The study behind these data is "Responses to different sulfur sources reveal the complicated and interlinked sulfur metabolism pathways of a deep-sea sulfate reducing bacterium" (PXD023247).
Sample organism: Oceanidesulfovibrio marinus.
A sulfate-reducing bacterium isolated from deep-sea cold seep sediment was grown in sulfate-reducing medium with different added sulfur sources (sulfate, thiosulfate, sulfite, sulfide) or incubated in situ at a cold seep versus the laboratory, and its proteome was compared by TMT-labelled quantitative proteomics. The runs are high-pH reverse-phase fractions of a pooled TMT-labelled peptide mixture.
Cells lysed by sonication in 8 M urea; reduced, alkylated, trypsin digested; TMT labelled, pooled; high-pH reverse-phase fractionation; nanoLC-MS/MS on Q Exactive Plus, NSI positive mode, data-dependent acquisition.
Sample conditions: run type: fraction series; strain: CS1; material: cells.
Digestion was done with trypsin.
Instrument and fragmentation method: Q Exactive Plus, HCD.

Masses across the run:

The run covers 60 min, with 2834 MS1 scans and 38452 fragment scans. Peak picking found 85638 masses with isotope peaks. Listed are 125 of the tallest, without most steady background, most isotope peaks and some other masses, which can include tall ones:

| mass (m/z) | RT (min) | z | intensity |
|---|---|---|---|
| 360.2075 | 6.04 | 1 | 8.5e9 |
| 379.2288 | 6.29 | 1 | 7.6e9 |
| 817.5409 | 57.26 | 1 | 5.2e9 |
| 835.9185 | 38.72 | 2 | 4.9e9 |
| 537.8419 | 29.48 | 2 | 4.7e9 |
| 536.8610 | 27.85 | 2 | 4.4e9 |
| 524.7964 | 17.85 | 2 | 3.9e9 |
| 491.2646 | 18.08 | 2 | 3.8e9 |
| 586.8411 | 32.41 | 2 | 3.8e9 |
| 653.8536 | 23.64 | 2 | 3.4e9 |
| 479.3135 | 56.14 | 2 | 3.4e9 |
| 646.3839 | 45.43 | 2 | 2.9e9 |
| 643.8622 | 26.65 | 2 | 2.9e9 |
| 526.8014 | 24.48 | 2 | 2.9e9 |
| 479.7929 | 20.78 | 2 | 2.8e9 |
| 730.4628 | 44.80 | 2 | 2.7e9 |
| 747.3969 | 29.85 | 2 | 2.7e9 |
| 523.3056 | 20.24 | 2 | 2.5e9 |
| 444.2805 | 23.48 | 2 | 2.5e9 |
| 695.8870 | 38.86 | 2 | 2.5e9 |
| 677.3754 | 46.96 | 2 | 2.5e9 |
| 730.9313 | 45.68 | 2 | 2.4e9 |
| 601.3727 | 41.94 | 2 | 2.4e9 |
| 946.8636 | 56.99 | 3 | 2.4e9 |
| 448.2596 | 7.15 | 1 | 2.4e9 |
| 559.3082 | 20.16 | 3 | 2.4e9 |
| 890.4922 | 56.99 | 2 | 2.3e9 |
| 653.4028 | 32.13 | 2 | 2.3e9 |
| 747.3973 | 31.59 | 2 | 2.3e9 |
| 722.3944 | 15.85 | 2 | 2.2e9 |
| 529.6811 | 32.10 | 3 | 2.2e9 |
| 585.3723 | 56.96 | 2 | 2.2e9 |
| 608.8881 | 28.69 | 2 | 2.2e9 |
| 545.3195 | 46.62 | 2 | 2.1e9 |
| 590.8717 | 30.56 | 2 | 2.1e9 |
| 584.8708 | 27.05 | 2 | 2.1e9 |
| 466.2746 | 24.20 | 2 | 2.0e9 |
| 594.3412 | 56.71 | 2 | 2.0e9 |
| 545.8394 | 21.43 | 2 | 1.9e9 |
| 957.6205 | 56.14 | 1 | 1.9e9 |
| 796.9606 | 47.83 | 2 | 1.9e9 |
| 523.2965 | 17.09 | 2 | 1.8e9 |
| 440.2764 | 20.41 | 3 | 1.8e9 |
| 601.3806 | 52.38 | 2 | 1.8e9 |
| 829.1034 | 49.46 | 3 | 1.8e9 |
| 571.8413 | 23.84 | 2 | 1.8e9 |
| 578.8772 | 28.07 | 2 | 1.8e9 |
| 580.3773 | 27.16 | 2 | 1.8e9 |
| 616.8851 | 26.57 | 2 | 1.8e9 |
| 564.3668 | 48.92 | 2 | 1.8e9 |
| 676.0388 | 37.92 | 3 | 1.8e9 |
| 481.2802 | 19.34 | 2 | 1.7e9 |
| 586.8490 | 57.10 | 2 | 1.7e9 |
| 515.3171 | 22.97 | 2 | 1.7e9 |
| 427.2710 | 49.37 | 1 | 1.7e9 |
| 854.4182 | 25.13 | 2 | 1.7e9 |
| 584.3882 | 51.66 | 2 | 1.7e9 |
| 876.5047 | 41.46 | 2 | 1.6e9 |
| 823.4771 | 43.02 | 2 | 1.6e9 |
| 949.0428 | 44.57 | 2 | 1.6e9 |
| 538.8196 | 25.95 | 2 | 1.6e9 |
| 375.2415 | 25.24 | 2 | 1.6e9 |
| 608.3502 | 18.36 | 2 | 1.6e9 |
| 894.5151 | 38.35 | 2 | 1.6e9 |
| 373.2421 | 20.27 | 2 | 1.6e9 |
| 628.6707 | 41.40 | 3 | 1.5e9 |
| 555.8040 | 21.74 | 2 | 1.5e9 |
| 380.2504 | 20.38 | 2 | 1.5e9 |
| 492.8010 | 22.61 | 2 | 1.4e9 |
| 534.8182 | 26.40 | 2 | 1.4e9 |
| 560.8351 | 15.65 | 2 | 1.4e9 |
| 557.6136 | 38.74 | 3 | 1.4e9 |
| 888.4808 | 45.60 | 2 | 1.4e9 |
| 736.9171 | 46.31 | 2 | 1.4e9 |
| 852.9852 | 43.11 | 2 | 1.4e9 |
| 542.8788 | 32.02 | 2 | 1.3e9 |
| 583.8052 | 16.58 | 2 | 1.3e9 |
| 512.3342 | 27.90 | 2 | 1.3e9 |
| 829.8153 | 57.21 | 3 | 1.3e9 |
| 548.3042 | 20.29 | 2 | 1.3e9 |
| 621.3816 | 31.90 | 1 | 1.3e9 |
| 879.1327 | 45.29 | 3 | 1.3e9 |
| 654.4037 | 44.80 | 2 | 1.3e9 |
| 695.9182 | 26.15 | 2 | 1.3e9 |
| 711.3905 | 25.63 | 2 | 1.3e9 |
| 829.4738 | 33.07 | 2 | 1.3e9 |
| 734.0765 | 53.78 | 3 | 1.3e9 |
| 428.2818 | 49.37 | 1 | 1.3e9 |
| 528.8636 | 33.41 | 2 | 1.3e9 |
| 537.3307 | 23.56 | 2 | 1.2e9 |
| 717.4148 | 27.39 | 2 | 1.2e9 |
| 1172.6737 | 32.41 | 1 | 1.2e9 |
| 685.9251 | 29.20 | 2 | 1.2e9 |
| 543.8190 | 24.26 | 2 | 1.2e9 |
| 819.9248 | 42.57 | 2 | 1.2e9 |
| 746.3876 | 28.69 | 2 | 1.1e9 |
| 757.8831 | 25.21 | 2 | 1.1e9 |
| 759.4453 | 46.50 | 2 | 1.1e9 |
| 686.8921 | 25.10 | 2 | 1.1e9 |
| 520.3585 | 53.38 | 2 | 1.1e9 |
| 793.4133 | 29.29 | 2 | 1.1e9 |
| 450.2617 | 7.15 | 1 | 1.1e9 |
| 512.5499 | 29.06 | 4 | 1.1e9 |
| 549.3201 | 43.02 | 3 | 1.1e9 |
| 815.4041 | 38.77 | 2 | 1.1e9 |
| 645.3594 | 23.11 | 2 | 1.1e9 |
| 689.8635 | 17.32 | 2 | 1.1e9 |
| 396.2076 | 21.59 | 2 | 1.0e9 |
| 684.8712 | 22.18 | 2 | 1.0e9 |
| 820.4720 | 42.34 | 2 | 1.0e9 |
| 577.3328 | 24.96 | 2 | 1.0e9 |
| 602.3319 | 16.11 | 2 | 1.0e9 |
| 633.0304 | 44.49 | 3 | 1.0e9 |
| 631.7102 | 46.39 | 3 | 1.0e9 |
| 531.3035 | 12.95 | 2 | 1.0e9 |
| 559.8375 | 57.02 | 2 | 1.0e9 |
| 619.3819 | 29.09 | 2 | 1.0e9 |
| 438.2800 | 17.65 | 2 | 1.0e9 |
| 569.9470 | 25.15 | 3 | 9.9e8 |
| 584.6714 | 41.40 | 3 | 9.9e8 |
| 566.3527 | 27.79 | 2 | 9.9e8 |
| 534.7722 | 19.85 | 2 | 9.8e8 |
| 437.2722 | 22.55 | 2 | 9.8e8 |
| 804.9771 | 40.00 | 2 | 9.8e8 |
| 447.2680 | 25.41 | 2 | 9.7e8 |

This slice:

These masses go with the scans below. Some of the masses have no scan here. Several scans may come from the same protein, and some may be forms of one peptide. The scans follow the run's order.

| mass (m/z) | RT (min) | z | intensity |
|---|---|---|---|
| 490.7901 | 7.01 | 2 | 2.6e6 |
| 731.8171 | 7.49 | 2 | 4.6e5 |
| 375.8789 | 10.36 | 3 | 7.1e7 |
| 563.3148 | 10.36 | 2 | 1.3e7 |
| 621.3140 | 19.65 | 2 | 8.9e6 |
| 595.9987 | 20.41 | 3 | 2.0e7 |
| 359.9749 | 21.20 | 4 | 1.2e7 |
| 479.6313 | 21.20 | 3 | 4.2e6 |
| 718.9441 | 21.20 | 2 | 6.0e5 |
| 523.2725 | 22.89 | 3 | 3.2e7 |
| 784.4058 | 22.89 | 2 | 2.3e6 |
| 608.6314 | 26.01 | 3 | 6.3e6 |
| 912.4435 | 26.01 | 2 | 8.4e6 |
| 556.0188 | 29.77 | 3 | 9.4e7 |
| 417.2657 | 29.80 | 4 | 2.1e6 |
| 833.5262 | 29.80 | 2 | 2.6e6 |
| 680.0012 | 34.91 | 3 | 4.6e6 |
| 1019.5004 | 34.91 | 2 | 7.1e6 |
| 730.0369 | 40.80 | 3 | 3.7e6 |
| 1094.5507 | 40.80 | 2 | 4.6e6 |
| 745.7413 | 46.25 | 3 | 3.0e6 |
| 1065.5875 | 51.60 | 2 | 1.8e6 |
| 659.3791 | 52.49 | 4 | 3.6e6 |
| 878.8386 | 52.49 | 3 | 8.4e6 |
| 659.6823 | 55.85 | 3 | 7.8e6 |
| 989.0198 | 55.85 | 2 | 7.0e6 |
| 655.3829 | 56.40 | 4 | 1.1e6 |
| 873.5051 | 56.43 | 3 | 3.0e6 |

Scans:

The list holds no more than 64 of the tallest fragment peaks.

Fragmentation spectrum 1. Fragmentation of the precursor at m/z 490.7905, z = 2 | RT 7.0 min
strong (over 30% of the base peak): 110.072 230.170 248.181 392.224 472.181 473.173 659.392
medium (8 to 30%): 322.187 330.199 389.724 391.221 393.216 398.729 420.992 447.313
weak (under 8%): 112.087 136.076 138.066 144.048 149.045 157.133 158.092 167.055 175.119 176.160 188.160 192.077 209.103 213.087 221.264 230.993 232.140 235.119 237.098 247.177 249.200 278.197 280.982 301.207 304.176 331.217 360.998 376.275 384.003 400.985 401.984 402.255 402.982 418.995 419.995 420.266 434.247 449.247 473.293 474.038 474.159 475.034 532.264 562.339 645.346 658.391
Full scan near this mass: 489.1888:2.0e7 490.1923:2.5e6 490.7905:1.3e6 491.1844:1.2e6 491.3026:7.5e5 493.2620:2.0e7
Rank 1: (tmt)-TGASIFR
Match confidence: 0.75
Protein: D-glycero-beta-D-manno-heptose-7-phosphate kinase (rfaE1, A0ABX6NK64), if the peptide is right
Identified fragments: [(175.119, "y1+"), (322.187, "y2+"), (331.217, "b1+"), (659.392, "b5+"), (158.092, "y1-NH3+"), (304.176, "y2-H2O+"), (112.087, "R-NH3 immonium"), (230.170, "whole tag")]

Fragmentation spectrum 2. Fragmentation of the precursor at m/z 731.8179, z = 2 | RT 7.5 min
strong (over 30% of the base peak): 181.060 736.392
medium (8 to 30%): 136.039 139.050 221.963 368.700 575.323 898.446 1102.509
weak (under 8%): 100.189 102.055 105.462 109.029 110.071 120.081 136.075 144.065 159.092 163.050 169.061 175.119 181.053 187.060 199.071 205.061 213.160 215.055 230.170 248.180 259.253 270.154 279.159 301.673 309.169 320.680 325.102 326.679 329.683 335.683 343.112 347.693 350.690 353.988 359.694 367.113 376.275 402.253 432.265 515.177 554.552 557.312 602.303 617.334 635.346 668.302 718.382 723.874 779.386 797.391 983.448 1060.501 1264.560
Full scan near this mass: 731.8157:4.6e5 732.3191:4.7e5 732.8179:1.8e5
Rank 1: unidentified

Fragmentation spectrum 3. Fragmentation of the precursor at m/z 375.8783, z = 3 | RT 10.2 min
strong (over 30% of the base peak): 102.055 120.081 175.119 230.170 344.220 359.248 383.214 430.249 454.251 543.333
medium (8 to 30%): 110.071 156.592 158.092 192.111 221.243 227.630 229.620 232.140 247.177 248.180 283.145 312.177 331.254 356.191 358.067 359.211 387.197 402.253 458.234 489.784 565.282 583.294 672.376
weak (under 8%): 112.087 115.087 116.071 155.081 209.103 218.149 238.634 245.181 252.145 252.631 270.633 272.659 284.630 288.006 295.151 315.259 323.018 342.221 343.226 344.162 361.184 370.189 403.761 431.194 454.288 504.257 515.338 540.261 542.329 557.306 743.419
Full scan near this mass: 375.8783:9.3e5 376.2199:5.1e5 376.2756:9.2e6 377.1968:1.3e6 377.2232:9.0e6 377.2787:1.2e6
Rank 1: (tmt)-EALEAAHR
Match confidence: 0.99
Protein: D-glycero-beta-D-manno-heptose-7-phosphate kinase (rfaE1, A0ABX6NK64)
Identified fragments: [(175.119, "y1+"), (312.177, "y2+"), (156.592, "y2++"), (383.214, "y3+"), (192.111, "y3++"), (454.251, "y4+"), (227.630, "y4++"), (583.294, "y5+"), (359.211, "b1+"), (430.249, "b2+"), (543.333, "b3+"), (672.376, "b4+"), (743.419, "b5+"), (158.092, "y1-NH3+"), (295.151, "y2-NH3+"), (565.282, "y5-H2O+"), (283.145, "y5-H2O++"), (402.253, "a2+"), (515.338, "a3+"), (209.103, "internal AH"), (102.055, "E immonium"), (110.071, "H immonium"), (112.087, "R-NH3 immonium"), (230.170, "whole tag")]

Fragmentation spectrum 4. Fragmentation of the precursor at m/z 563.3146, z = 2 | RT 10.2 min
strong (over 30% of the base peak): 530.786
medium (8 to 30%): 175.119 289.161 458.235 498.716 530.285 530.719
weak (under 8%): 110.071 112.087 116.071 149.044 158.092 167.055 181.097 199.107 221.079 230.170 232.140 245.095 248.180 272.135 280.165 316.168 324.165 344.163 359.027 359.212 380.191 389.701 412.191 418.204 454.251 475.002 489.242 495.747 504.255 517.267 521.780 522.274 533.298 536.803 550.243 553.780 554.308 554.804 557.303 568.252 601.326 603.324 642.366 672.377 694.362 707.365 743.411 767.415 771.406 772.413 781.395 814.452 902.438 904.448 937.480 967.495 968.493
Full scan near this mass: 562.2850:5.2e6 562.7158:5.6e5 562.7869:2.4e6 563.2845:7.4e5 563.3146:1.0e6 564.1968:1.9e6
The same neutral mass as scan 3, in a different charge state and at about the same time. Recurring here: that scan's b1+, b4+, b5+, y1+ and y4+.
Rank 1: (tmt)-EALEAAHR
Match confidence: 0.90
Protein: D-glycero-beta-D-manno-heptose-7-phosphate kinase (rfaE1, A0ABX6NK64)
Identified fragments: [(175.119, "y1+"), (454.251, "y4+"), (767.415, "y7+"), (359.212, "b1+"), (672.377, "b4+"), (743.411, "b5+"), (814.452, "b6+"), (158.092, "y1-NH3+"), (554.308, "prec-H2O++"), (554.804, "prec-NH3++"), (110.071, "H immonium"), (112.087, "R-NH3 immonium"), (230.170, "whole tag")]

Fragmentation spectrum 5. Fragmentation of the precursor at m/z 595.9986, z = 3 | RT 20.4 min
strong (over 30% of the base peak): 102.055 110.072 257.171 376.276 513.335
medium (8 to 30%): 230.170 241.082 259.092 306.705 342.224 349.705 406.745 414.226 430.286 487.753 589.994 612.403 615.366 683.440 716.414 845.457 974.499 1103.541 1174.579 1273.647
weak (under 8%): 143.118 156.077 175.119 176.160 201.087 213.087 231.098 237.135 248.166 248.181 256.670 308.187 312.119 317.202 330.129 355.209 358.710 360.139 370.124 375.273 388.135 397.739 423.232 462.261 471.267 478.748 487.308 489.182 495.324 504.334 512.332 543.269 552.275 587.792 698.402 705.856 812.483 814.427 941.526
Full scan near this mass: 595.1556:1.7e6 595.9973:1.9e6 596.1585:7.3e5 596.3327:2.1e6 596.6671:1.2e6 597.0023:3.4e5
Rank 1: (tmt)-SIGQTEEEAVHK(tmt)
Match confidence: 0.99
Protein: D-lactate dehydrogenase (cytochrome) (DQK91_07970, A0A6P1ZIW2)
Identified fragments: [(376.276, "y1+"), (513.335, "y2+"), (257.171, "y2++"), (612.403, "y3+"), (306.705, "y3++"), (683.440, "y4+"), (342.224, "y4++"), (812.483, "y5+"), (406.745, "y5++"), (941.526, "y6+"), (471.267, "y6++"), (317.202, "b1+"), (430.286, "b2+"), (487.308, "b3+"), (615.366, "b4+"), (716.414, "b5+"), (845.457, "b6+"), (974.499, "b7+"), (1103.541, "b8+"), (1174.579, "b9+"), (1273.647, "b10+"), (705.856, "b11++"), (495.324, "y2-H2O+"), (397.739, "y5-H2O++"), (462.261, "y6-H2O++"), (698.402, "b5-H2O+"), (589.994, "prec-H2O+++"), (201.087, "internal EA"), (213.087, "internal TE-H2O"), (231.098, "internal TE"), (237.135, "internal VH"), (241.082, "internal EE-H2O"), (259.092, "internal EE"), (312.119, "internal EEA-H2O"), (330.129, "internal EEA"), (360.139, "internal TEE"), (370.124, "internal EEE-H2O"), (388.135, "internal EEE"), (489.182, "internal TEEE"), (102.055, "E immonium"), (110.072, "H immonium"), (230.170, "whole tag")]

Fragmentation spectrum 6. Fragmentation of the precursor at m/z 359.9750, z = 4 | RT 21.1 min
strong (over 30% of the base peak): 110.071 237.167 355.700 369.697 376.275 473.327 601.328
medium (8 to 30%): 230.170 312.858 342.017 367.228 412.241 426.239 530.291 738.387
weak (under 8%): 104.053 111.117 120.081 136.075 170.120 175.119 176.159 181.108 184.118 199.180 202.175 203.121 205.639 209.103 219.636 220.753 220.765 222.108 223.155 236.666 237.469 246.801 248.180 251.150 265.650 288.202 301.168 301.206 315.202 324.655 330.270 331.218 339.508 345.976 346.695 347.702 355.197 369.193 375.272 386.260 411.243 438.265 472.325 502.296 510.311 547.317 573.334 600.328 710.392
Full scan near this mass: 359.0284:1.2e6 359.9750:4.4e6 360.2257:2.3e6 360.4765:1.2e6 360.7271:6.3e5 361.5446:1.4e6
Rank 1: (tmt)-HYAHLIPK(tmt)
Match confidence: 0.99
Protein: 2-oxoacid:ferredoxin oxidoreductase subunit gamma (DQK91_04195, A0A6P1ZJW5)
Identified fragments: [(376.275, "y1+"), (473.327, "y2+"), (237.167, "y2++"), (367.228, "b1+"), (184.118, "b1++"), (530.291, "b2+"), (265.650, "b2++"), (601.328, "b3+"), (301.168, "b3++"), (738.387, "b4+"), (369.697, "b4++"), (246.801, "b4+++"), (426.239, "b5++"), (502.296, "a2+"), (573.334, "a3+"), (710.392, "a4+"), (181.108, "internal AH-CO"), (209.103, "internal AH"), (223.155, "internal HL-CO"), (251.150, "internal HL"), (110.071, "H immonium"), (136.075, "Y immonium"), (230.170, "whole tag")]

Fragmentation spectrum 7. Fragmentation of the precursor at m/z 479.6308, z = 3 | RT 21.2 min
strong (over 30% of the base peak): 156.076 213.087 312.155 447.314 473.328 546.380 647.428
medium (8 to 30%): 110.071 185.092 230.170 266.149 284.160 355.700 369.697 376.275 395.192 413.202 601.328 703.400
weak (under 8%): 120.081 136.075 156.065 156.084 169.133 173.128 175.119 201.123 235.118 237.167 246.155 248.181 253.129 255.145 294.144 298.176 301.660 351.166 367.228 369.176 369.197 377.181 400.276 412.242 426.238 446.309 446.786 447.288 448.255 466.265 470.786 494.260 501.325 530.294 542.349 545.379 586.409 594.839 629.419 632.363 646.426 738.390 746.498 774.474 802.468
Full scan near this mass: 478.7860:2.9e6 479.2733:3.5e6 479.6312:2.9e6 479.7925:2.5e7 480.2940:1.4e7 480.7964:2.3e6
The same neutral mass as scan 6, at another charge and at about the same time. Recurring here: scan 6's b2+, b3+, b4+, b4++, b5++, y1+, y2+ and y2++.
Rank 1: (tmt)-HYAHLIPK(tmt)
Match confidence: 0.99
Protein: 2-oxoacid:ferredoxin oxidoreductase subunit gamma (DQK91_04195, A0A6P1ZJW5)
Identified fragments: [(376.275, "y1+"), (473.328, "y2+"), (237.167, "y2++"), (586.409, "y3+"), (367.228, "b1+"), (530.294, "b2+"), (601.328, "b3+"), (738.390, "b4+"), (369.697, "b4++"), (426.238, "b5++"), (110.071, "H immonium"), (136.075, "Y immonium"), (230.170, "whole tag")]

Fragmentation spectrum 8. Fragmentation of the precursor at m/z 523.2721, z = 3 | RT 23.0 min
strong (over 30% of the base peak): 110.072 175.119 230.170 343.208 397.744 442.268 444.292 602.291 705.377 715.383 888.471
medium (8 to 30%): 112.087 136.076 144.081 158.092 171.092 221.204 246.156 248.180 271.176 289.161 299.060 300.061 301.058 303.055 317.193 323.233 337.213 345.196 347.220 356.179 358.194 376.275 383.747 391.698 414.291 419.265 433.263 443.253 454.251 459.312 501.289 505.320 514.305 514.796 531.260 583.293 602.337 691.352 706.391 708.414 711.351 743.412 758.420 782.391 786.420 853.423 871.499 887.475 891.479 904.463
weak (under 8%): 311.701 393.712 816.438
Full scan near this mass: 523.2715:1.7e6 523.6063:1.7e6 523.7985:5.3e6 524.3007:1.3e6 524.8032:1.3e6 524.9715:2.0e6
Rank 1: (tmt)-N(deam)ADALAAGAEHAAR
Match confidence: 0.99
Protein: 2-oxoacid:ferredoxin oxidoreductase subunit gamma (DQK91_04195, A0A6P1ZJW5)
Identified fragments: [(175.119, "y1+"), (246.156, "y2+"), (317.193, "y3+"), (454.251, "y4+"), (583.293, "y5+"), (711.351, "y7+"), (356.179, "y7++"), (782.391, "y8+"), (391.698, "y8++"), (853.423, "y9+"), (345.196, "b1+"), (531.260, "b3+"), (715.383, "b5+"), (786.420, "b6+"), (158.092, "y1-NH3+"), (758.420, "a6+"), (110.072, "H immonium"), (112.087, "R-NH3 immonium"), (230.170, "whole tag")]

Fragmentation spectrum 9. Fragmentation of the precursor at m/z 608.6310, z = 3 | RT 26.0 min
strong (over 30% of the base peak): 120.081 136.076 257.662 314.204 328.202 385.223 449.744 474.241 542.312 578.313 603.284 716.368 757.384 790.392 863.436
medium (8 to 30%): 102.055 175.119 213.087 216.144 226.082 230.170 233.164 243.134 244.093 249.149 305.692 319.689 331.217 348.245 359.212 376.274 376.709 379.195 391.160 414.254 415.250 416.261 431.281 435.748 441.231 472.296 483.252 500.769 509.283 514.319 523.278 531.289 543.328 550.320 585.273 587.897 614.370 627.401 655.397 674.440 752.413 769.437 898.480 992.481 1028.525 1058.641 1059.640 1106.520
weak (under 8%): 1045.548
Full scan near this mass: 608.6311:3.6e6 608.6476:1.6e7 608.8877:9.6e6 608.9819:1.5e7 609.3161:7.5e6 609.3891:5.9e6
Rank 1: (tmt)-ANYPDYNPEDIQR
Match confidence: 0.99
Protein: D-lactate dehydrogenase (cytochrome) (DQK91_07970, A0A6P1ZIW2)
Identified fragments: [(175.119, "y1+"), (416.261, "y3+"), (531.289, "y4+"), (757.384, "y6+"), (379.195, "y6++"), (415.250, "b2+"), (578.313, "b3+"), (790.392, "b5+"), (550.320, "a3+"), (102.055, "E immonium"), (136.076, "Y immonium"), (230.170, "whole tag")]

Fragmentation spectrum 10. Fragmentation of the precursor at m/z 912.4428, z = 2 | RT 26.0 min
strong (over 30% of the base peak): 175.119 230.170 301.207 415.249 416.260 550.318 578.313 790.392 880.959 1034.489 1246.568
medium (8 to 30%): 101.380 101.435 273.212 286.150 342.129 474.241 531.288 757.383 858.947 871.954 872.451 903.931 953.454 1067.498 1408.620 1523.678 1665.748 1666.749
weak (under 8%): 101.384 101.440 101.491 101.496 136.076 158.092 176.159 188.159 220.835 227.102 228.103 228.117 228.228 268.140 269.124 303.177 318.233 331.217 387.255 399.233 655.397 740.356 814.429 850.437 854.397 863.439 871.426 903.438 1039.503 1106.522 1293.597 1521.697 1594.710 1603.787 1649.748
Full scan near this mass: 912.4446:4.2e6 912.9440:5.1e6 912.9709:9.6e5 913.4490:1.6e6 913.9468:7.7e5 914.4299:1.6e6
The same neutral mass as scan 9, at another charge and at about the same time. The peaks in common include scan 9's b2+, b3+, b5+, y1+, y3+, y4+ and y6+.
Rank 1: (tmt)-ANYPDYNPEDIQR
Match confidence: 0.99
Protein: D-lactate dehydrogenase (cytochrome) (DQK91_07970, A0A6P1ZIW2)
Identified fragments: [(175.119, "y1+"), (303.177, "y2+"), (416.260, "y3+"), (531.288, "y4+"), (757.383, "y6+"), (871.426, "y7+"), (1034.489, "y8+"), (1246.568, "y10+"), (1523.678, "y12+"), (301.207, "b1+"), (415.249, "b2+"), (578.313, "b3+"), (790.392, "b5+"), (953.454, "b6+"), (1067.498, "b7+"), (1293.597, "b9+"), (1408.620, "b10+"), (1521.697, "b11+"), (1649.748, "b12+"), (158.092, "y1-NH3+"), (286.150, "y2-NH3+"), (399.233, "y3-NH3+"), (740.356, "y6-NH3+"), (854.397, "y7-NH3+"), (273.212, "a1+"), (387.255, "a2+"), (550.318, "a3+"), (1039.503, "a7+"), (903.438, "prec-H2O++"), (903.931, "prec-NH3++"), (227.102, "internal PE"), (342.129, "internal PED"), (136.076, "Y immonium"), (230.170, "whole tag")]

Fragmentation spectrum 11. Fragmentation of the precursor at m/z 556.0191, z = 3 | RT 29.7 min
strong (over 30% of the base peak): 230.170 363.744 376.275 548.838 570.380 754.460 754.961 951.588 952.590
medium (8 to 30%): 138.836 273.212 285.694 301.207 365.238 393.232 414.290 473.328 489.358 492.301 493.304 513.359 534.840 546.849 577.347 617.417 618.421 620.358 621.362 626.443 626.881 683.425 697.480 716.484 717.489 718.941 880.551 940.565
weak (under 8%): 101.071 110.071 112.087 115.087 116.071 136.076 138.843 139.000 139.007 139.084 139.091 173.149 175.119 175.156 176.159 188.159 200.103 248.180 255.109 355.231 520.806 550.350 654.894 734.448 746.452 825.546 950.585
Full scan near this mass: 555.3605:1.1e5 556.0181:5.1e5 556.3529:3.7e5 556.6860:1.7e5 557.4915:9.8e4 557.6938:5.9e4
Rank 1: (tmt)-ALVLAQDRPPK(tmt)
Match confidence: 0.99
Protein: D-glycero-beta-D-manno-heptose-7-phosphate kinase (rfaE1, A0ABX6NK64)
Identified fragments: [(376.275, "y1+"), (473.328, "y2+"), (570.380, "y3+"), (285.694, "y3++"), (363.744, "y4++"), (520.806, "y7++"), (577.347, "y8++"), (626.881, "y9++"), (683.425, "y10++"), (301.207, "b1+"), (414.290, "b2+"), (513.359, "b3+"), (626.443, "b4+"), (697.480, "b5+"), (825.546, "b6+"), (940.565, "b7+"), (548.838, "b8++"), (355.231, "y4-NH3++"), (273.212, "a1+"), (200.103, "internal AQ"), (101.071, "Q immonium"), (112.087, "R-NH3 immonium"), (230.170, "whole tag")]

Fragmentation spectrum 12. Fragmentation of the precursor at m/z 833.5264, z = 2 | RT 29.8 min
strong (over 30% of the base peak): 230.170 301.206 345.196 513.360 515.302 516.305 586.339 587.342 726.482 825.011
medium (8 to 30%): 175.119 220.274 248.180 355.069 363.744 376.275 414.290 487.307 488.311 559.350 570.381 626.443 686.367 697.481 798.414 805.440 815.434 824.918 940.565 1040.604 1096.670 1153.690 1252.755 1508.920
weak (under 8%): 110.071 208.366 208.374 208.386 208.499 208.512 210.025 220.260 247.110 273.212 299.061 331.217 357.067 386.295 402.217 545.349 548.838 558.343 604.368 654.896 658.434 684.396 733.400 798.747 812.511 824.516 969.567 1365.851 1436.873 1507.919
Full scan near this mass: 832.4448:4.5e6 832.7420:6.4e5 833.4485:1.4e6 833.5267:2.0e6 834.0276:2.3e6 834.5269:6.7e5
Same neutral mass as scan 11, in a different charge state and at about the same time. The peaks in common include that scan's b2+, b3+, b4+, b5+, b7+, b8++, y1+ and y3+.
Rank 1: (tmt)-ALVLAQDRPPK(tmt)
Match confidence: 0.99
Protein: D-glycero-beta-D-manno-heptose-7-phosphate kinase (rfaE1, A0ABX6NK64)
Identified fragments: [(376.275, "y1+"), (570.381, "y3+"), (726.482, "y4+"), (969.567, "y6+"), (1040.604, "y7+"), (1153.690, "y8+"), (1252.755, "y9+"), (1365.851, "y10+"), (301.206, "b1+"), (414.290, "b2+"), (513.360, "b3+"), (626.443, "b4+"), (697.481, "b5+"), (940.565, "b7+"), (1096.670, "b8+"), (548.838, "b8++"), (273.212, "a1+"), (386.295, "a2+"), (824.516, "prec-H2O++"), (825.011, "prec-NH3++"), (230.170, "whole tag")]

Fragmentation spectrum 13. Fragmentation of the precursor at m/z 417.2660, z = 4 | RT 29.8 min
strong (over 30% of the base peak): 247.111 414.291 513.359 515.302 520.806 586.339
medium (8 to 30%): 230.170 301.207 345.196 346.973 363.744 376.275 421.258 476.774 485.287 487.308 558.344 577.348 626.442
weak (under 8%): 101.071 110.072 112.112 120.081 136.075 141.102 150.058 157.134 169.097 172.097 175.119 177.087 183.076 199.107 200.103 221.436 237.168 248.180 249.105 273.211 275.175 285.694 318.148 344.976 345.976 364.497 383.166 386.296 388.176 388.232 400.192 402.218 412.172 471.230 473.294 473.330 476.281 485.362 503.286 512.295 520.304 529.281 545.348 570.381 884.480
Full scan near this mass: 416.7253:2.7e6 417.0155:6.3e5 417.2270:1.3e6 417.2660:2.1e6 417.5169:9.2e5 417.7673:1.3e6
Same neutral mass as scan 11, at another charge and at about the same time. Shared peaks include scan 11's b4+, y1+, y2+, y3+, y3++, y4++, y7++ and y8++.
Rank 1: (tmt)-ALVLAQDRPPK(tmt)
Match confidence: 0.99
Protein: D-glycero-beta-D-manno-heptose-7-phosphate kinase (rfaE1, A0ABX6NK64)
Identified fragments: [(376.275, "y1+"), (473.330, "y2+"), (237.168, "y2++"), (570.381, "y3+"), (285.694, "y3++"), (363.744, "y4++"), (421.258, "y5++"), (485.287, "y6++"), (520.806, "y7++"), (577.348, "y8++"), (301.207, "b1+"), (414.291, "b2+"), (513.359, "b3+"), (626.442, "b4+"), (476.281, "y6-H2O++"), (476.774, "y6-NH3++"), (512.295, "y7-NH3++"), (273.211, "a1+"), (386.296, "a2+"), (485.362, "a3+"), (200.103, "internal AQ"), (400.192, "internal QDR"), (471.230, "internal AQDR"), (101.071, "Q immonium"), (230.170, "whole tag")]

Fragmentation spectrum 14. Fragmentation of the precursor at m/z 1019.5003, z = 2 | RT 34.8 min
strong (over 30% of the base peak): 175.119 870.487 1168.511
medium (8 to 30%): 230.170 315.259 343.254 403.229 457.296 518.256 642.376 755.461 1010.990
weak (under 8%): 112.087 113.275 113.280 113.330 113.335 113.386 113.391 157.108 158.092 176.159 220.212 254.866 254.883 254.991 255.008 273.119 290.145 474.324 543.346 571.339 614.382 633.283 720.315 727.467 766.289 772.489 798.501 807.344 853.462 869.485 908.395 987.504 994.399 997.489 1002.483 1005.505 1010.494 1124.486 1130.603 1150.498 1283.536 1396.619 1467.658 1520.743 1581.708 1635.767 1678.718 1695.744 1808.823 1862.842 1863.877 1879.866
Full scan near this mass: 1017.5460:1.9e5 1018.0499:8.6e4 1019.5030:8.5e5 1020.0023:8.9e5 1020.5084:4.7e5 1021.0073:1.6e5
Rank 1: (tmt)-INNALDPYTSSDDIDR
Match confidence: 0.99
Protein: D-lactate dehydrogenase (cytochrome) (DQK91_07970, A0A6P1ZIW2)
Identified fragments: [(175.119, "y1+"), (290.145, "y2+"), (403.229, "y3+"), (518.256, "y4+"), (633.283, "y5+"), (720.315, "y6+"), (807.344, "y7+"), (908.395, "y8+"), (1168.511, "y10+"), (1283.536, "y11+"), (1396.619, "y12+"), (1467.658, "y13+"), (1581.708, "y14+"), (1695.744, "y15+"), (343.254, "b1+"), (457.296, "b2+"), (571.339, "b3+"), (642.376, "b4+"), (755.461, "b5+"), (870.487, "b6+"), (1130.603, "b8+"), (1520.743, "b12+"), (1635.767, "b13+"), (1863.877, "b15+"), (157.108, "y1-H2O+"), (158.092, "y1-NH3+"), (273.119, "y2-NH3+"), (1150.498, "y10-H2O+"), (1678.718, "y15-NH3+"), (853.462, "b6-NH3+"), (315.259, "a1+"), (543.346, "a3+"), (614.382, "a4+"), (727.467, "a5+"), (1010.494, "prec-H2O++"), (1010.990, "prec-NH3++"), (112.087, "R-NH3 immonium"), (230.170, "whole tag")]

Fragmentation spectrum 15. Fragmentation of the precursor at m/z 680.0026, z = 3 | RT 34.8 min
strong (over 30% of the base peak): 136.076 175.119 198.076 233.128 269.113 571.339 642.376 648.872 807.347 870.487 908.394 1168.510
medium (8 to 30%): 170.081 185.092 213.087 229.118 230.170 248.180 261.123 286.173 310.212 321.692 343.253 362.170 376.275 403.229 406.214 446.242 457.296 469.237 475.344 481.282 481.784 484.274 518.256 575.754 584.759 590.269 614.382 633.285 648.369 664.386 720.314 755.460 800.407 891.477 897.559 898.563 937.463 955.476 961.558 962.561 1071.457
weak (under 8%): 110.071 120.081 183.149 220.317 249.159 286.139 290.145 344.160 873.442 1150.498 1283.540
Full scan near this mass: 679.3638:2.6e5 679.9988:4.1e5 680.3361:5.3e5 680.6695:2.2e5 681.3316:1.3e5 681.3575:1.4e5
Same neutral mass as scan 14, at another charge and at about the same time. Recurring here: scan 14's y3+, y4+, y5+, y6+, y7+, y8+, y10+ and y11+.
Rank 1: (tmt)-INNALDPYTSSDDIDR
Match confidence: 0.99
Protein: D-lactate dehydrogenase (cytochrome) (DQK91_07970, A0A6P1ZIW2)
Identified fragments: [(175.119, "y1+"), (290.145, "y2+"), (403.229, "y3+"), (518.256, "y4+"), (633.285, "y5+"), (720.314, "y6+"), (807.347, "y7+"), (908.394, "y8+"), (1071.457, "y9+"), (1168.510, "y10+"), (584.759, "y10++"), (1283.540, "y11+"), (343.253, "b1+"), (457.296, "b2+"), (571.339, "b3+"), (642.376, "b4+"), (755.460, "b5+"), (870.487, "b6+"), (1150.498, "y10-H2O+"), (575.754, "y10-H2O++"), (614.382, "a4+"), (185.092, "internal DP-CO"), (213.087, "internal DP"), (229.118, "internal LD"), (233.128, "internal PY-CO"), (261.123, "internal PY"), (344.160, "internal PYT-H2O"), (362.170, "internal PYT"), (136.076, "Y immonium"), (230.170, "whole tag")]

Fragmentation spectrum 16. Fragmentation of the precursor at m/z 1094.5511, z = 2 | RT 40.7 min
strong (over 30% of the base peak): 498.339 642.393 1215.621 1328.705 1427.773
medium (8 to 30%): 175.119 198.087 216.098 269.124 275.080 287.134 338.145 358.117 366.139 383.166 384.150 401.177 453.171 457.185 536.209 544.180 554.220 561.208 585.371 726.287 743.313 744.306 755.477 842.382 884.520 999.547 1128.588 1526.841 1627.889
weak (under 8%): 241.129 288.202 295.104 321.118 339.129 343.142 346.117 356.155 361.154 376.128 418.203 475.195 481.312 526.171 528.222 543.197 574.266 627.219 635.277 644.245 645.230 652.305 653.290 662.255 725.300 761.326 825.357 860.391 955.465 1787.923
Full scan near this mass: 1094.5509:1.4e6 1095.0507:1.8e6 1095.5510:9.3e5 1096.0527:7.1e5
Rank 1: GGTANC(cam)TVVISEDEIGSPLIR
Match confidence: 0.99
Protein: 2-oxoacid:ferredoxin oxidoreductase subunit gamma (DQK91_04195, A0A6P1ZJW5)
Identified fragments: [(175.119, "y1+"), (288.202, "y2+"), (498.339, "y4+"), (585.371, "y5+"), (642.393, "y6+"), (755.477, "y7+"), (884.520, "y8+"), (999.547, "y9+"), (1128.588, "y10+"), (1215.621, "y11+"), (1328.705, "y12+"), (1427.773, "y13+"), (1526.841, "y14+"), (1627.889, "y15+"), (1787.923, "y16+"), (216.098, "b3+"), (287.134, "b4+"), (401.177, "b5+"), (561.208, "b6+"), (662.255, "b7+"), (761.326, "b8+"), (860.391, "b9+"), (481.312, "y4-NH3+"), (198.087, "b3-H2O+"), (269.124, "b4-H2O+"), (383.166, "b5-H2O+"), (384.150, "b5-NH3+"), (543.197, "b6-H2O+"), (544.180, "b6-NH3+"), (644.245, "b7-H2O+"), (645.230, "b7-NH3+"), (743.313, "b8-H2O+"), (842.382, "b9-H2O+"), (955.465, "b10-H2O+"), (275.080, "internal NC(cam)"), (343.142, "internal C(cam)TV-H2O"), (346.117, "internal ANC(cam)"), (358.117, "internal NC(cam)T-H2O"), (361.154, "internal C(cam)TV"), (376.128, "internal NC(cam)T"), (475.195, "internal NC(cam)TV")]

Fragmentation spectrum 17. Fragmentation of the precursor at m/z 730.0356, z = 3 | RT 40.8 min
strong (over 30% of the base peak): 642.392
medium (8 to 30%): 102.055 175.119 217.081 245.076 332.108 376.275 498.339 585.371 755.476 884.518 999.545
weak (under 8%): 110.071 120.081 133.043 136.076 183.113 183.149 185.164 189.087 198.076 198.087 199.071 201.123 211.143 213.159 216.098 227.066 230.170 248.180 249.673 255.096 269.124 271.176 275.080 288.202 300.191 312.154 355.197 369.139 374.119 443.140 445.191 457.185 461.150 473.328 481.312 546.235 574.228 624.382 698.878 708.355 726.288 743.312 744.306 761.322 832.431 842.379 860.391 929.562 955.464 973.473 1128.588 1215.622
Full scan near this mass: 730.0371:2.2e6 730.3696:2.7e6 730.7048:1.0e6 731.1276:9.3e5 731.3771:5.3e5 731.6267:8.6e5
Same neutral mass as scan 16, at another charge and at about the same time. Recurring here: scan 16's y4+, y5+, y6+, y7+, y8+, y9+, y10+ and y11+.
Rank 1: GGTANC(cam)TVVISEDEIGSPLIR
Match confidence: 0.99
Protein: 2-oxoacid:ferredoxin oxidoreductase subunit gamma (DQK91_04195, A0A6P1ZJW5)
Identified fragments: [(175.119, "y1+"), (288.202, "y2+"), (498.339, "y4+"), (249.673, "y4++"), (585.371, "y5+"), (642.392, "y6+"), (755.476, "y7+"), (884.518, "y8+"), (999.545, "y9+"), (1128.588, "y10+"), (1215.622, "y11+"), (216.098, "b3+"), (761.322, "b8+"), (860.391, "b9+"), (973.473, "b10+"), (271.176, "y2-NH3+"), (481.312, "y4-NH3+"), (624.382, "y6-H2O+"), (198.087, "b3-H2O+"), (269.124, "b4-H2O+"), (743.312, "b8-H2O+"), (842.379, "b9-H2O+"), (955.464, "b10-H2O+"), (183.113, "internal TV-H2O"), (183.149, "internal PL-CO"), (185.164, "internal VI-CO"), (189.087, "internal SE-CO"), (199.071, "internal SE-H2O"), (201.123, "internal TV"), (211.143, "internal PL"), (213.159, "internal VI"), (217.081, "internal SE"), (227.066, "internal ED-H2O"), (245.076, "internal ED"), (275.080, "internal NC(cam)"), (300.191, "internal TVV"), (332.108, "internal SED"), (355.197, "internal IGSP"), (374.119, "internal EDE"), (445.191, "internal ISED"), (461.150, "internal SEDE"), (102.055, "E immonium"), (133.043, "C(cam) immonium")]

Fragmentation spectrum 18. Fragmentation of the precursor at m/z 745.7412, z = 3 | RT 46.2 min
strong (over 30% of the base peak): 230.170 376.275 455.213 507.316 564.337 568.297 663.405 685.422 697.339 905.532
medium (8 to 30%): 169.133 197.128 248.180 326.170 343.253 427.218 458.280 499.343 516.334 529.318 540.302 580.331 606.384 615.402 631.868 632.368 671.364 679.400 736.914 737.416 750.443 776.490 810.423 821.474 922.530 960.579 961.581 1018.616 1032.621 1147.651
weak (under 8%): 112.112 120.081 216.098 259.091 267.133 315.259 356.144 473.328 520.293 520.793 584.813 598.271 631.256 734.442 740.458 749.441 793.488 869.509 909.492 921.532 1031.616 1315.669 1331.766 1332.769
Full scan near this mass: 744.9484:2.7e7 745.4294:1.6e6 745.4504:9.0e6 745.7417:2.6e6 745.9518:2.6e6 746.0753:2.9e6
Rank 1: (tmt)-AVVWPSSTEEVSQVMK(tmt)
Match confidence: 0.99
Protein: D-lactate dehydrogenase (cytochrome) (DQK91_07970, A0A6P1ZIW2)
Identified fragments: [(376.275, "y1+"), (507.316, "y2+"), (606.384, "y3+"), (734.442, "y4+"), (821.474, "y5+"), (499.343, "b3+"), (685.422, "b4+"), (869.509, "b6+"), (1315.669, "b10+"), (230.170, "whole tag")]

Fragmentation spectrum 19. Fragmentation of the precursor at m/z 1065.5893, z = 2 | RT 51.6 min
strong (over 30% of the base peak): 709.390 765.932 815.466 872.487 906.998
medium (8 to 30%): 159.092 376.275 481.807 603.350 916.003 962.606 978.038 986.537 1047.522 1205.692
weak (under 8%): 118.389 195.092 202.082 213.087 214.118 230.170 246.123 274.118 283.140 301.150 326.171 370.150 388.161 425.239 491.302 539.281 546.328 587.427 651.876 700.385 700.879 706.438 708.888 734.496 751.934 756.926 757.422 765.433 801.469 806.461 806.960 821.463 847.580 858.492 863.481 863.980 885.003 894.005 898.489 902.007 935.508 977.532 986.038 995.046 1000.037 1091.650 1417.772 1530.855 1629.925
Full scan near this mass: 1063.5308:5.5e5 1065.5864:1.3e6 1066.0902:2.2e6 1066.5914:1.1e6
Rank 1: unassigned

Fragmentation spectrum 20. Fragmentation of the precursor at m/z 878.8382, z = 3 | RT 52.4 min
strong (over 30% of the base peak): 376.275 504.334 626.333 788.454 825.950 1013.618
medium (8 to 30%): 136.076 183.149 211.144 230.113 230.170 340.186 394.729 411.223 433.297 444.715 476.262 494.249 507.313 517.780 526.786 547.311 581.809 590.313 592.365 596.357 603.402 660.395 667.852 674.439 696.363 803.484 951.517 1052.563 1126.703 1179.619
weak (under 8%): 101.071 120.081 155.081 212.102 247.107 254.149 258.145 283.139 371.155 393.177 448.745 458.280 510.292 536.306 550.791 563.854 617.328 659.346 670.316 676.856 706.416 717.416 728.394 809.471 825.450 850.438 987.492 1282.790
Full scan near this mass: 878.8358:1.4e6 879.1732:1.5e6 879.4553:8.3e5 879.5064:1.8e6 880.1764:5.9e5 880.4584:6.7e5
Rank 1: (tmt)-M(ox)VALGAYTQATGVLPLEAVQK(tmt)
Match confidence: 0.99
Protein: 2-oxoacid:ferredoxin oxidoreductase subunit gamma (DQK91_04195, A0A6P1ZJW5)
Identified fragments: [(376.275, "y1+"), (504.334, "y2+"), (603.402, "y3+"), (674.439, "y4+"), (803.484, "y5+"), (1013.618, "y7+"), (507.313, "y7++"), (1126.703, "y8+"), (563.854, "y8++"), (1282.790, "y10+"), (547.311, "b3+"), (660.395, "b4+"), (717.416, "b5+"), (788.454, "b6+"), (951.517, "b7+"), (1052.563, "b8+"), (183.149, "internal LP-CO"), (211.144, "internal LP"), (212.102, "internal TQ-H2O"), (230.113, "internal TQ"), (258.145, "internal TGV"), (340.186, "internal PLE"), (393.177, "internal YTQ"), (411.223, "internal PLEA"), (510.292, "internal PLEAV"), (101.071, "Q immonium"), (136.076, "Y immonium"), (230.170, "whole tag")]

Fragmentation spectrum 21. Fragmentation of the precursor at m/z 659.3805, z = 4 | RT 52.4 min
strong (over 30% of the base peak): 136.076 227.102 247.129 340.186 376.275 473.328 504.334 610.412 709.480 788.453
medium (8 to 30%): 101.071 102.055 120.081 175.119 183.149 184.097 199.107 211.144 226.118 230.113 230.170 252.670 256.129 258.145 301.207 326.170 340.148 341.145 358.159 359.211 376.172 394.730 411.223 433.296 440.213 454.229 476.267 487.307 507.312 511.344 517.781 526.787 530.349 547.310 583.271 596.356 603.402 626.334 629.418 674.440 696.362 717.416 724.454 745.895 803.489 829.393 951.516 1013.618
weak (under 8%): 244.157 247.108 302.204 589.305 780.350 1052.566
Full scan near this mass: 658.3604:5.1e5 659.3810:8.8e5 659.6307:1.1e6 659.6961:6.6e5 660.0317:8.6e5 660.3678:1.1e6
Same neutral mass as scan 20, in a different charge state and at about the same time. Recurring here: scan 20's b8+, y1+, y2+, y3+, y4+, y5+, y7+ and y7++.
Rank 1: (tmt)-M(ox)VALGAYTQATGVLPLEAVQK(tmt)
Match confidence: 0.99
Protein: 2-oxoacid:ferredoxin oxidoreductase subunit gamma (DQK91_04195, A0A6P1ZJW5)
Identified fragments: [(376.275, "y1+"), (504.334, "y2+"), (252.670, "y2++"), (603.402, "y3+"), (302.204, "y3++"), (674.440, "y4+"), (803.489, "y5+"), (1013.618, "y7+"), (507.312, "y7++"), (547.310, "b3+"), (717.416, "b5+"), (788.453, "b6+"), (951.516, "b7+"), (1052.566, "b8+"), (487.307, "y2-NH3+"), (244.157, "y2-NH3++"), (724.454, "b6-CH4SO+"), (230.113, "internal ATG"), (258.145, "internal TGV"), (340.186, "internal PLE"), (411.223, "internal PLEA"), (101.071, "Q immonium"), (102.055, "E immonium"), (136.076, "Y immonium"), (230.170, "whole tag")]

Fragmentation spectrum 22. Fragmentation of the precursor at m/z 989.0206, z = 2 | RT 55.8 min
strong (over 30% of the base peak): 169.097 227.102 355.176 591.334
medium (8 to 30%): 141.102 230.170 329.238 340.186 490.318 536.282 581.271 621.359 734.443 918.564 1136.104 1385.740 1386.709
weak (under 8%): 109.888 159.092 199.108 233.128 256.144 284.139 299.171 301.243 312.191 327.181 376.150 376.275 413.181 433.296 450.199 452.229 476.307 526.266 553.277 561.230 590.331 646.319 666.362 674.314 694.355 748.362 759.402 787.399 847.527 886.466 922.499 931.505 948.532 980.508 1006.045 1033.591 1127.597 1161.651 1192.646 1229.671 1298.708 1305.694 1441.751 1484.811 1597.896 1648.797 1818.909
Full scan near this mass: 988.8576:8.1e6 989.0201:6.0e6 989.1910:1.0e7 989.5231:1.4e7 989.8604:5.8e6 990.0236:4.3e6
Rank 1: (tmt)-VFDPNSILNPDVFRD
Match confidence: 0.90
Protein: D-lactate dehydrogenase (cytochrome) (DQK91_07970, A0A6P1ZIW2)
Identified fragments: [(536.282, "y4+"), (748.362, "y6+"), (1386.709, "y12+"), (1648.797, "y14+"), (329.238, "b1+"), (476.307, "b2+"), (591.334, "b3+"), (1229.671, "b9+"), (1441.751, "b11+"), (922.499, "b14++"), (301.243, "a1+"), (980.508, "prec-NH3++"), (230.170, "whole tag")]

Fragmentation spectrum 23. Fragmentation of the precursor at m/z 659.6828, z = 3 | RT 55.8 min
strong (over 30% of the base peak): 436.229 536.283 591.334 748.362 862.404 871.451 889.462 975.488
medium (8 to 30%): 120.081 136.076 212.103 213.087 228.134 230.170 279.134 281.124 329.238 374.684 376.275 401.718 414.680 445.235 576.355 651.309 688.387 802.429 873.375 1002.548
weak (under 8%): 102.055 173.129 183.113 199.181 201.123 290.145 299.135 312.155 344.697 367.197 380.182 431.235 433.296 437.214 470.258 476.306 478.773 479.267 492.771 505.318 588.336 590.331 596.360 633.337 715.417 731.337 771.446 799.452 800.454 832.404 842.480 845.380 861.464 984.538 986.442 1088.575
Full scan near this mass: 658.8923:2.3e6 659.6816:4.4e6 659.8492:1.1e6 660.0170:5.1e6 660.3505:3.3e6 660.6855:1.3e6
The same neutral mass as scan 22, in a different charge state and at about the same time. The peaks in common include scan 22's b1+, b2+, b3+, y4+ and y6+.
Rank 1: (tmt)-VFDPNSILNPDVFRD
Match confidence: 0.99
Protein: D-lactate dehydrogenase (cytochrome) (DQK91_07970, A0A6P1ZIW2)
Identified fragments: [(290.145, "y2+"), (437.214, "y3+"), (536.283, "y4+"), (651.309, "y5+"), (748.362, "y6+"), (374.684, "y6++"), (862.404, "y7+"), (975.488, "y8+"), (1088.575, "y9+"), (329.238, "b1+"), (476.306, "b2+"), (591.334, "b3+"), (688.387, "b4+"), (802.429, "b5+"), (889.462, "b6+"), (1002.548, "b7+"), (731.337, "y6-NH3+"), (845.380, "y7-NH3+"), (871.451, "b6-H2O+"), (984.538, "b7-H2O+"), (861.464, "a6+"), (173.129, "internal SI-CO"), (183.113, "internal SI-H2O"), (201.123, "internal SI"), (212.103, "internal PN"), (213.087, "internal DP"), (228.134, "internal LN"), (281.124, "internal PNS-H2O"), (299.135, "internal PNS"), (312.155, "internal PDV"), (120.081, "F immonium"), (230.170, "whole tag")]

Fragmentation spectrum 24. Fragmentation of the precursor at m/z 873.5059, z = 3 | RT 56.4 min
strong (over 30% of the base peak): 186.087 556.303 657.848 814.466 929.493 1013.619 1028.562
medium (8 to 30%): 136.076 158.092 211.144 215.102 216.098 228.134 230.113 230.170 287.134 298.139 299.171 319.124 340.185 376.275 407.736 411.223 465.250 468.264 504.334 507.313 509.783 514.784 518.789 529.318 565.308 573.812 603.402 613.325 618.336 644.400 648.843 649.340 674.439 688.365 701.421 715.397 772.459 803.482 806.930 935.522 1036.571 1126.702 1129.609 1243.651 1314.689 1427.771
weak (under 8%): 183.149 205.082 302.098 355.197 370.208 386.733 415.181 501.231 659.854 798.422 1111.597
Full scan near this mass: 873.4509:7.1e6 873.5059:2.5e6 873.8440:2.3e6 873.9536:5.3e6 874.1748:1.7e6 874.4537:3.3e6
Relative to scan 20, this peptide measures about 16.00 Da lighter. Shared peaks include scan 20's y1+, y2+, y3+, y4+, y5+, y7+, y7++ and y8+. Moved by the same mass: scan 20's b4+ to 644.400, b5+ to 701.421, b6+ to 772.459, b7+ to 935.522, b8+ to 1036.571.
Rank 1: (tmt)-MVALGAYTQATGVLPLEAVQK(tmt)
Match confidence: 0.99
Protein: 2-oxoacid:ferredoxin oxidoreductase subunit gamma (DQK91_04195, A0A6P1ZJW5)
Identified fragments: [(376.275, "y1+"), (504.334, "y2+"), (603.402, "y3+"), (674.439, "y4+"), (803.482, "y5+"), (1013.619, "y7+"), (507.313, "y7++"), (1126.702, "y8+"), (644.400, "b4+"), (701.421, "b5+"), (772.459, "b6+"), (935.522, "b7+"), (1036.571, "b8+"), (230.113, "internal ATG"), (299.171, "internal AVQ"), (340.185, "internal PLE"), (411.223, "internal PLEA"), (136.076, "Y immonium"), (230.170, "whole tag")]

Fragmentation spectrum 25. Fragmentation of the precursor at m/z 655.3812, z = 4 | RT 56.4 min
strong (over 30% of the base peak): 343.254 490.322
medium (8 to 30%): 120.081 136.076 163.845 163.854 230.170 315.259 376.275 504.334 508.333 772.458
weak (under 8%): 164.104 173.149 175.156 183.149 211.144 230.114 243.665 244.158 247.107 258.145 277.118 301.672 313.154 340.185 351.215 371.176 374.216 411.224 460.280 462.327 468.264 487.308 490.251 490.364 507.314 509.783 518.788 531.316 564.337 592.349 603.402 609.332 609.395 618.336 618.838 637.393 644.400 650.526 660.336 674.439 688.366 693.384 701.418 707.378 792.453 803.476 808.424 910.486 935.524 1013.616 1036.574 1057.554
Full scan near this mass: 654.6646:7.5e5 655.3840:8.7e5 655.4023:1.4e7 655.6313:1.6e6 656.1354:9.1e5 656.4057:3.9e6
The same neutral mass as scan 24, in a different charge state and at about the same time. Shared peaks include scan 24's b8+, y1+, y2+, y3+, y4+, y5+, y7+ and y7++.
Rank 1: (tmt)-MVALGAYTQATGVLPLEAVQK(tmt)
Match confidence: 0.99
Protein: 2-oxoacid:ferredoxin oxidoreductase subunit gamma (DQK91_04195, A0A6P1ZJW5)
Identified fragments: [(376.275, "y1+"), (504.334, "y2+"), (603.402, "y3+"), (674.439, "y4+"), (803.476, "y5+"), (1013.616, "y7+"), (507.314, "y7++"), (460.280, "b2+"), (531.316, "b3+"), (644.400, "b4+"), (701.418, "b5+"), (772.458, "b6+"), (935.524, "b7+"), (1036.574, "b8+"), (487.308, "y2-NH3+"), (244.158, "y2-NH3++"), (230.114, "internal ATG"), (258.145, "internal TGV"), (340.185, "internal PLE"), (411.224, "internal PLEA"), (136.076, "Y immonium"), (230.170, "whole tag")]

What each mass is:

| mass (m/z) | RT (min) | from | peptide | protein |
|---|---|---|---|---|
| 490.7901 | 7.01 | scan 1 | (tmt)-TGASIFR (uncertain) | rfaE1, if the peptide is right |
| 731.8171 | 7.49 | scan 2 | unknown | - |
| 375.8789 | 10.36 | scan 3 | (tmt)-EALEAAHR | rfaE1 |
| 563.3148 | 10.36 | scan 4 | (tmt)-EALEAAHR | rfaE1 |
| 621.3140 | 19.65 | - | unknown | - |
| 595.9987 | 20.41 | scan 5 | (tmt)-SIGQTEEEAVHK(tmt) | D-lactate dehydrogenase (cytochrome) (A0A6P1ZIW2) |
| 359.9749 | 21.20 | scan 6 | (tmt)-HYAHLIPK(tmt) | 2-oxoacid:ferredoxin oxidoreductase subunit gamma (A0A6P1ZJW5) |
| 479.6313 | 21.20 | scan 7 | (tmt)-HYAHLIPK(tmt) | 2-oxoacid:ferredoxin oxidoreductase subunit gamma (A0A6P1ZJW5) |
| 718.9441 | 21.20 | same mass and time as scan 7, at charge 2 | (tmt)-HYAHLIPK(tmt) | 2-oxoacid:ferredoxin oxidoreductase subunit gamma (A0A6P1ZJW5) |
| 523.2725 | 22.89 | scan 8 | (tmt)-N(deam)ADALAAGAEHAAR | 2-oxoacid:ferredoxin oxidoreductase subunit gamma (A0A6P1ZJW5) |
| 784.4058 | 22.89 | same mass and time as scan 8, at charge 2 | (tmt)-N(deam)ADALAAGAEHAAR | 2-oxoacid:ferredoxin oxidoreductase subunit gamma (A0A6P1ZJW5) |
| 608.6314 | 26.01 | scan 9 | (tmt)-ANYPDYNPEDIQR | D-lactate dehydrogenase (cytochrome) (A0A6P1ZIW2) |
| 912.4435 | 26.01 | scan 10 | (tmt)-ANYPDYNPEDIQR | D-lactate dehydrogenase (cytochrome) (A0A6P1ZIW2) |
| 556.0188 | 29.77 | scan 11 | (tmt)-ALVLAQDRPPK(tmt) | rfaE1 |
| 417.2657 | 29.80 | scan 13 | (tmt)-ALVLAQDRPPK(tmt) | rfaE1 |
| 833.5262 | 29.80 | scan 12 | (tmt)-ALVLAQDRPPK(tmt) | rfaE1 |
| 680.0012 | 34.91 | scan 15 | (tmt)-INNALDPYTSSDDIDR | D-lactate dehydrogenase (cytochrome) (A0A6P1ZIW2) |
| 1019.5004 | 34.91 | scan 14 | (tmt)-INNALDPYTSSDDIDR | D-lactate dehydrogenase (cytochrome) (A0A6P1ZIW2) |
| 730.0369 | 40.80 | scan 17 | GGTANC(cam)TVVISEDEIGSPLIR | 2-oxoacid:ferredoxin oxidoreductase subunit gamma (A0A6P1ZJW5) |
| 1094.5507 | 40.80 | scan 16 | GGTANC(cam)TVVISEDEIGSPLIR | 2-oxoacid:ferredoxin oxidoreductase subunit gamma (A0A6P1ZJW5) |
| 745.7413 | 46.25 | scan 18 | (tmt)-AVVWPSSTEEVSQVMK(tmt) | D-lactate dehydrogenase (cytochrome) (A0A6P1ZIW2) |
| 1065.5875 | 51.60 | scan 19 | unknown | - |
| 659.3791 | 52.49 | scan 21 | (tmt)-M(ox)VALGAYTQATGVLPLEAVQK(tmt) | 2-oxoacid:ferredoxin oxidoreductase subunit gamma (A0A6P1ZJW5) |
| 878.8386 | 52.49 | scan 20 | (tmt)-M(ox)VALGAYTQATGVLPLEAVQK(tmt) | 2-oxoacid:ferredoxin oxidoreductase subunit gamma (A0A6P1ZJW5) |
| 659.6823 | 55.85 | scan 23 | (tmt)-VFDPNSILNPDVFRD | D-lactate dehydrogenase (cytochrome) (A0A6P1ZIW2) |
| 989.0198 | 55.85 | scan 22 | (tmt)-VFDPNSILNPDVFRD | D-lactate dehydrogenase (cytochrome) (A0A6P1ZIW2) |
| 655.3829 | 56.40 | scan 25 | (tmt)-MVALGAYTQATGVLPLEAVQK(tmt) | 2-oxoacid:ferredoxin oxidoreductase subunit gamma (A0A6P1ZJW5) |
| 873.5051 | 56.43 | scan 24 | (tmt)-MVALGAYTQATGVLPLEAVQK(tmt) | 2-oxoacid:ferredoxin oxidoreductase subunit gamma (A0A6P1ZJW5) |

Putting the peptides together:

- Scans 3, 4, 11, 12 and 13: 2 peptides of D-glycero-beta-D-manno-heptose-7-phosphate kinase (rfaE1, A0ABX6NK64). These scans cover residues 179-189 and 214-221 of its 350 residues. Scan 1 may belong here too.
- Scans 5, 9, 10, 14, 15, 18, 22 and 23: 5 peptides of D-lactate dehydrogenase (cytochrome) (DQK91_07970, A0A6P1ZIW2). These scans cover residues 5-17, 36-51, 57-72, 293-304 and 465-479 of its 479 residues.
- Scans 6, 7, 8, 16, 17, 20, 21, 24 and 25: 4 peptides of 2-oxoacid:ferredoxin oxidoreductase subunit gamma (DQK91_04195, A0A6P1ZJW5). These scans cover residues 47-67, 132-152 and 161-182 of its 187 residues.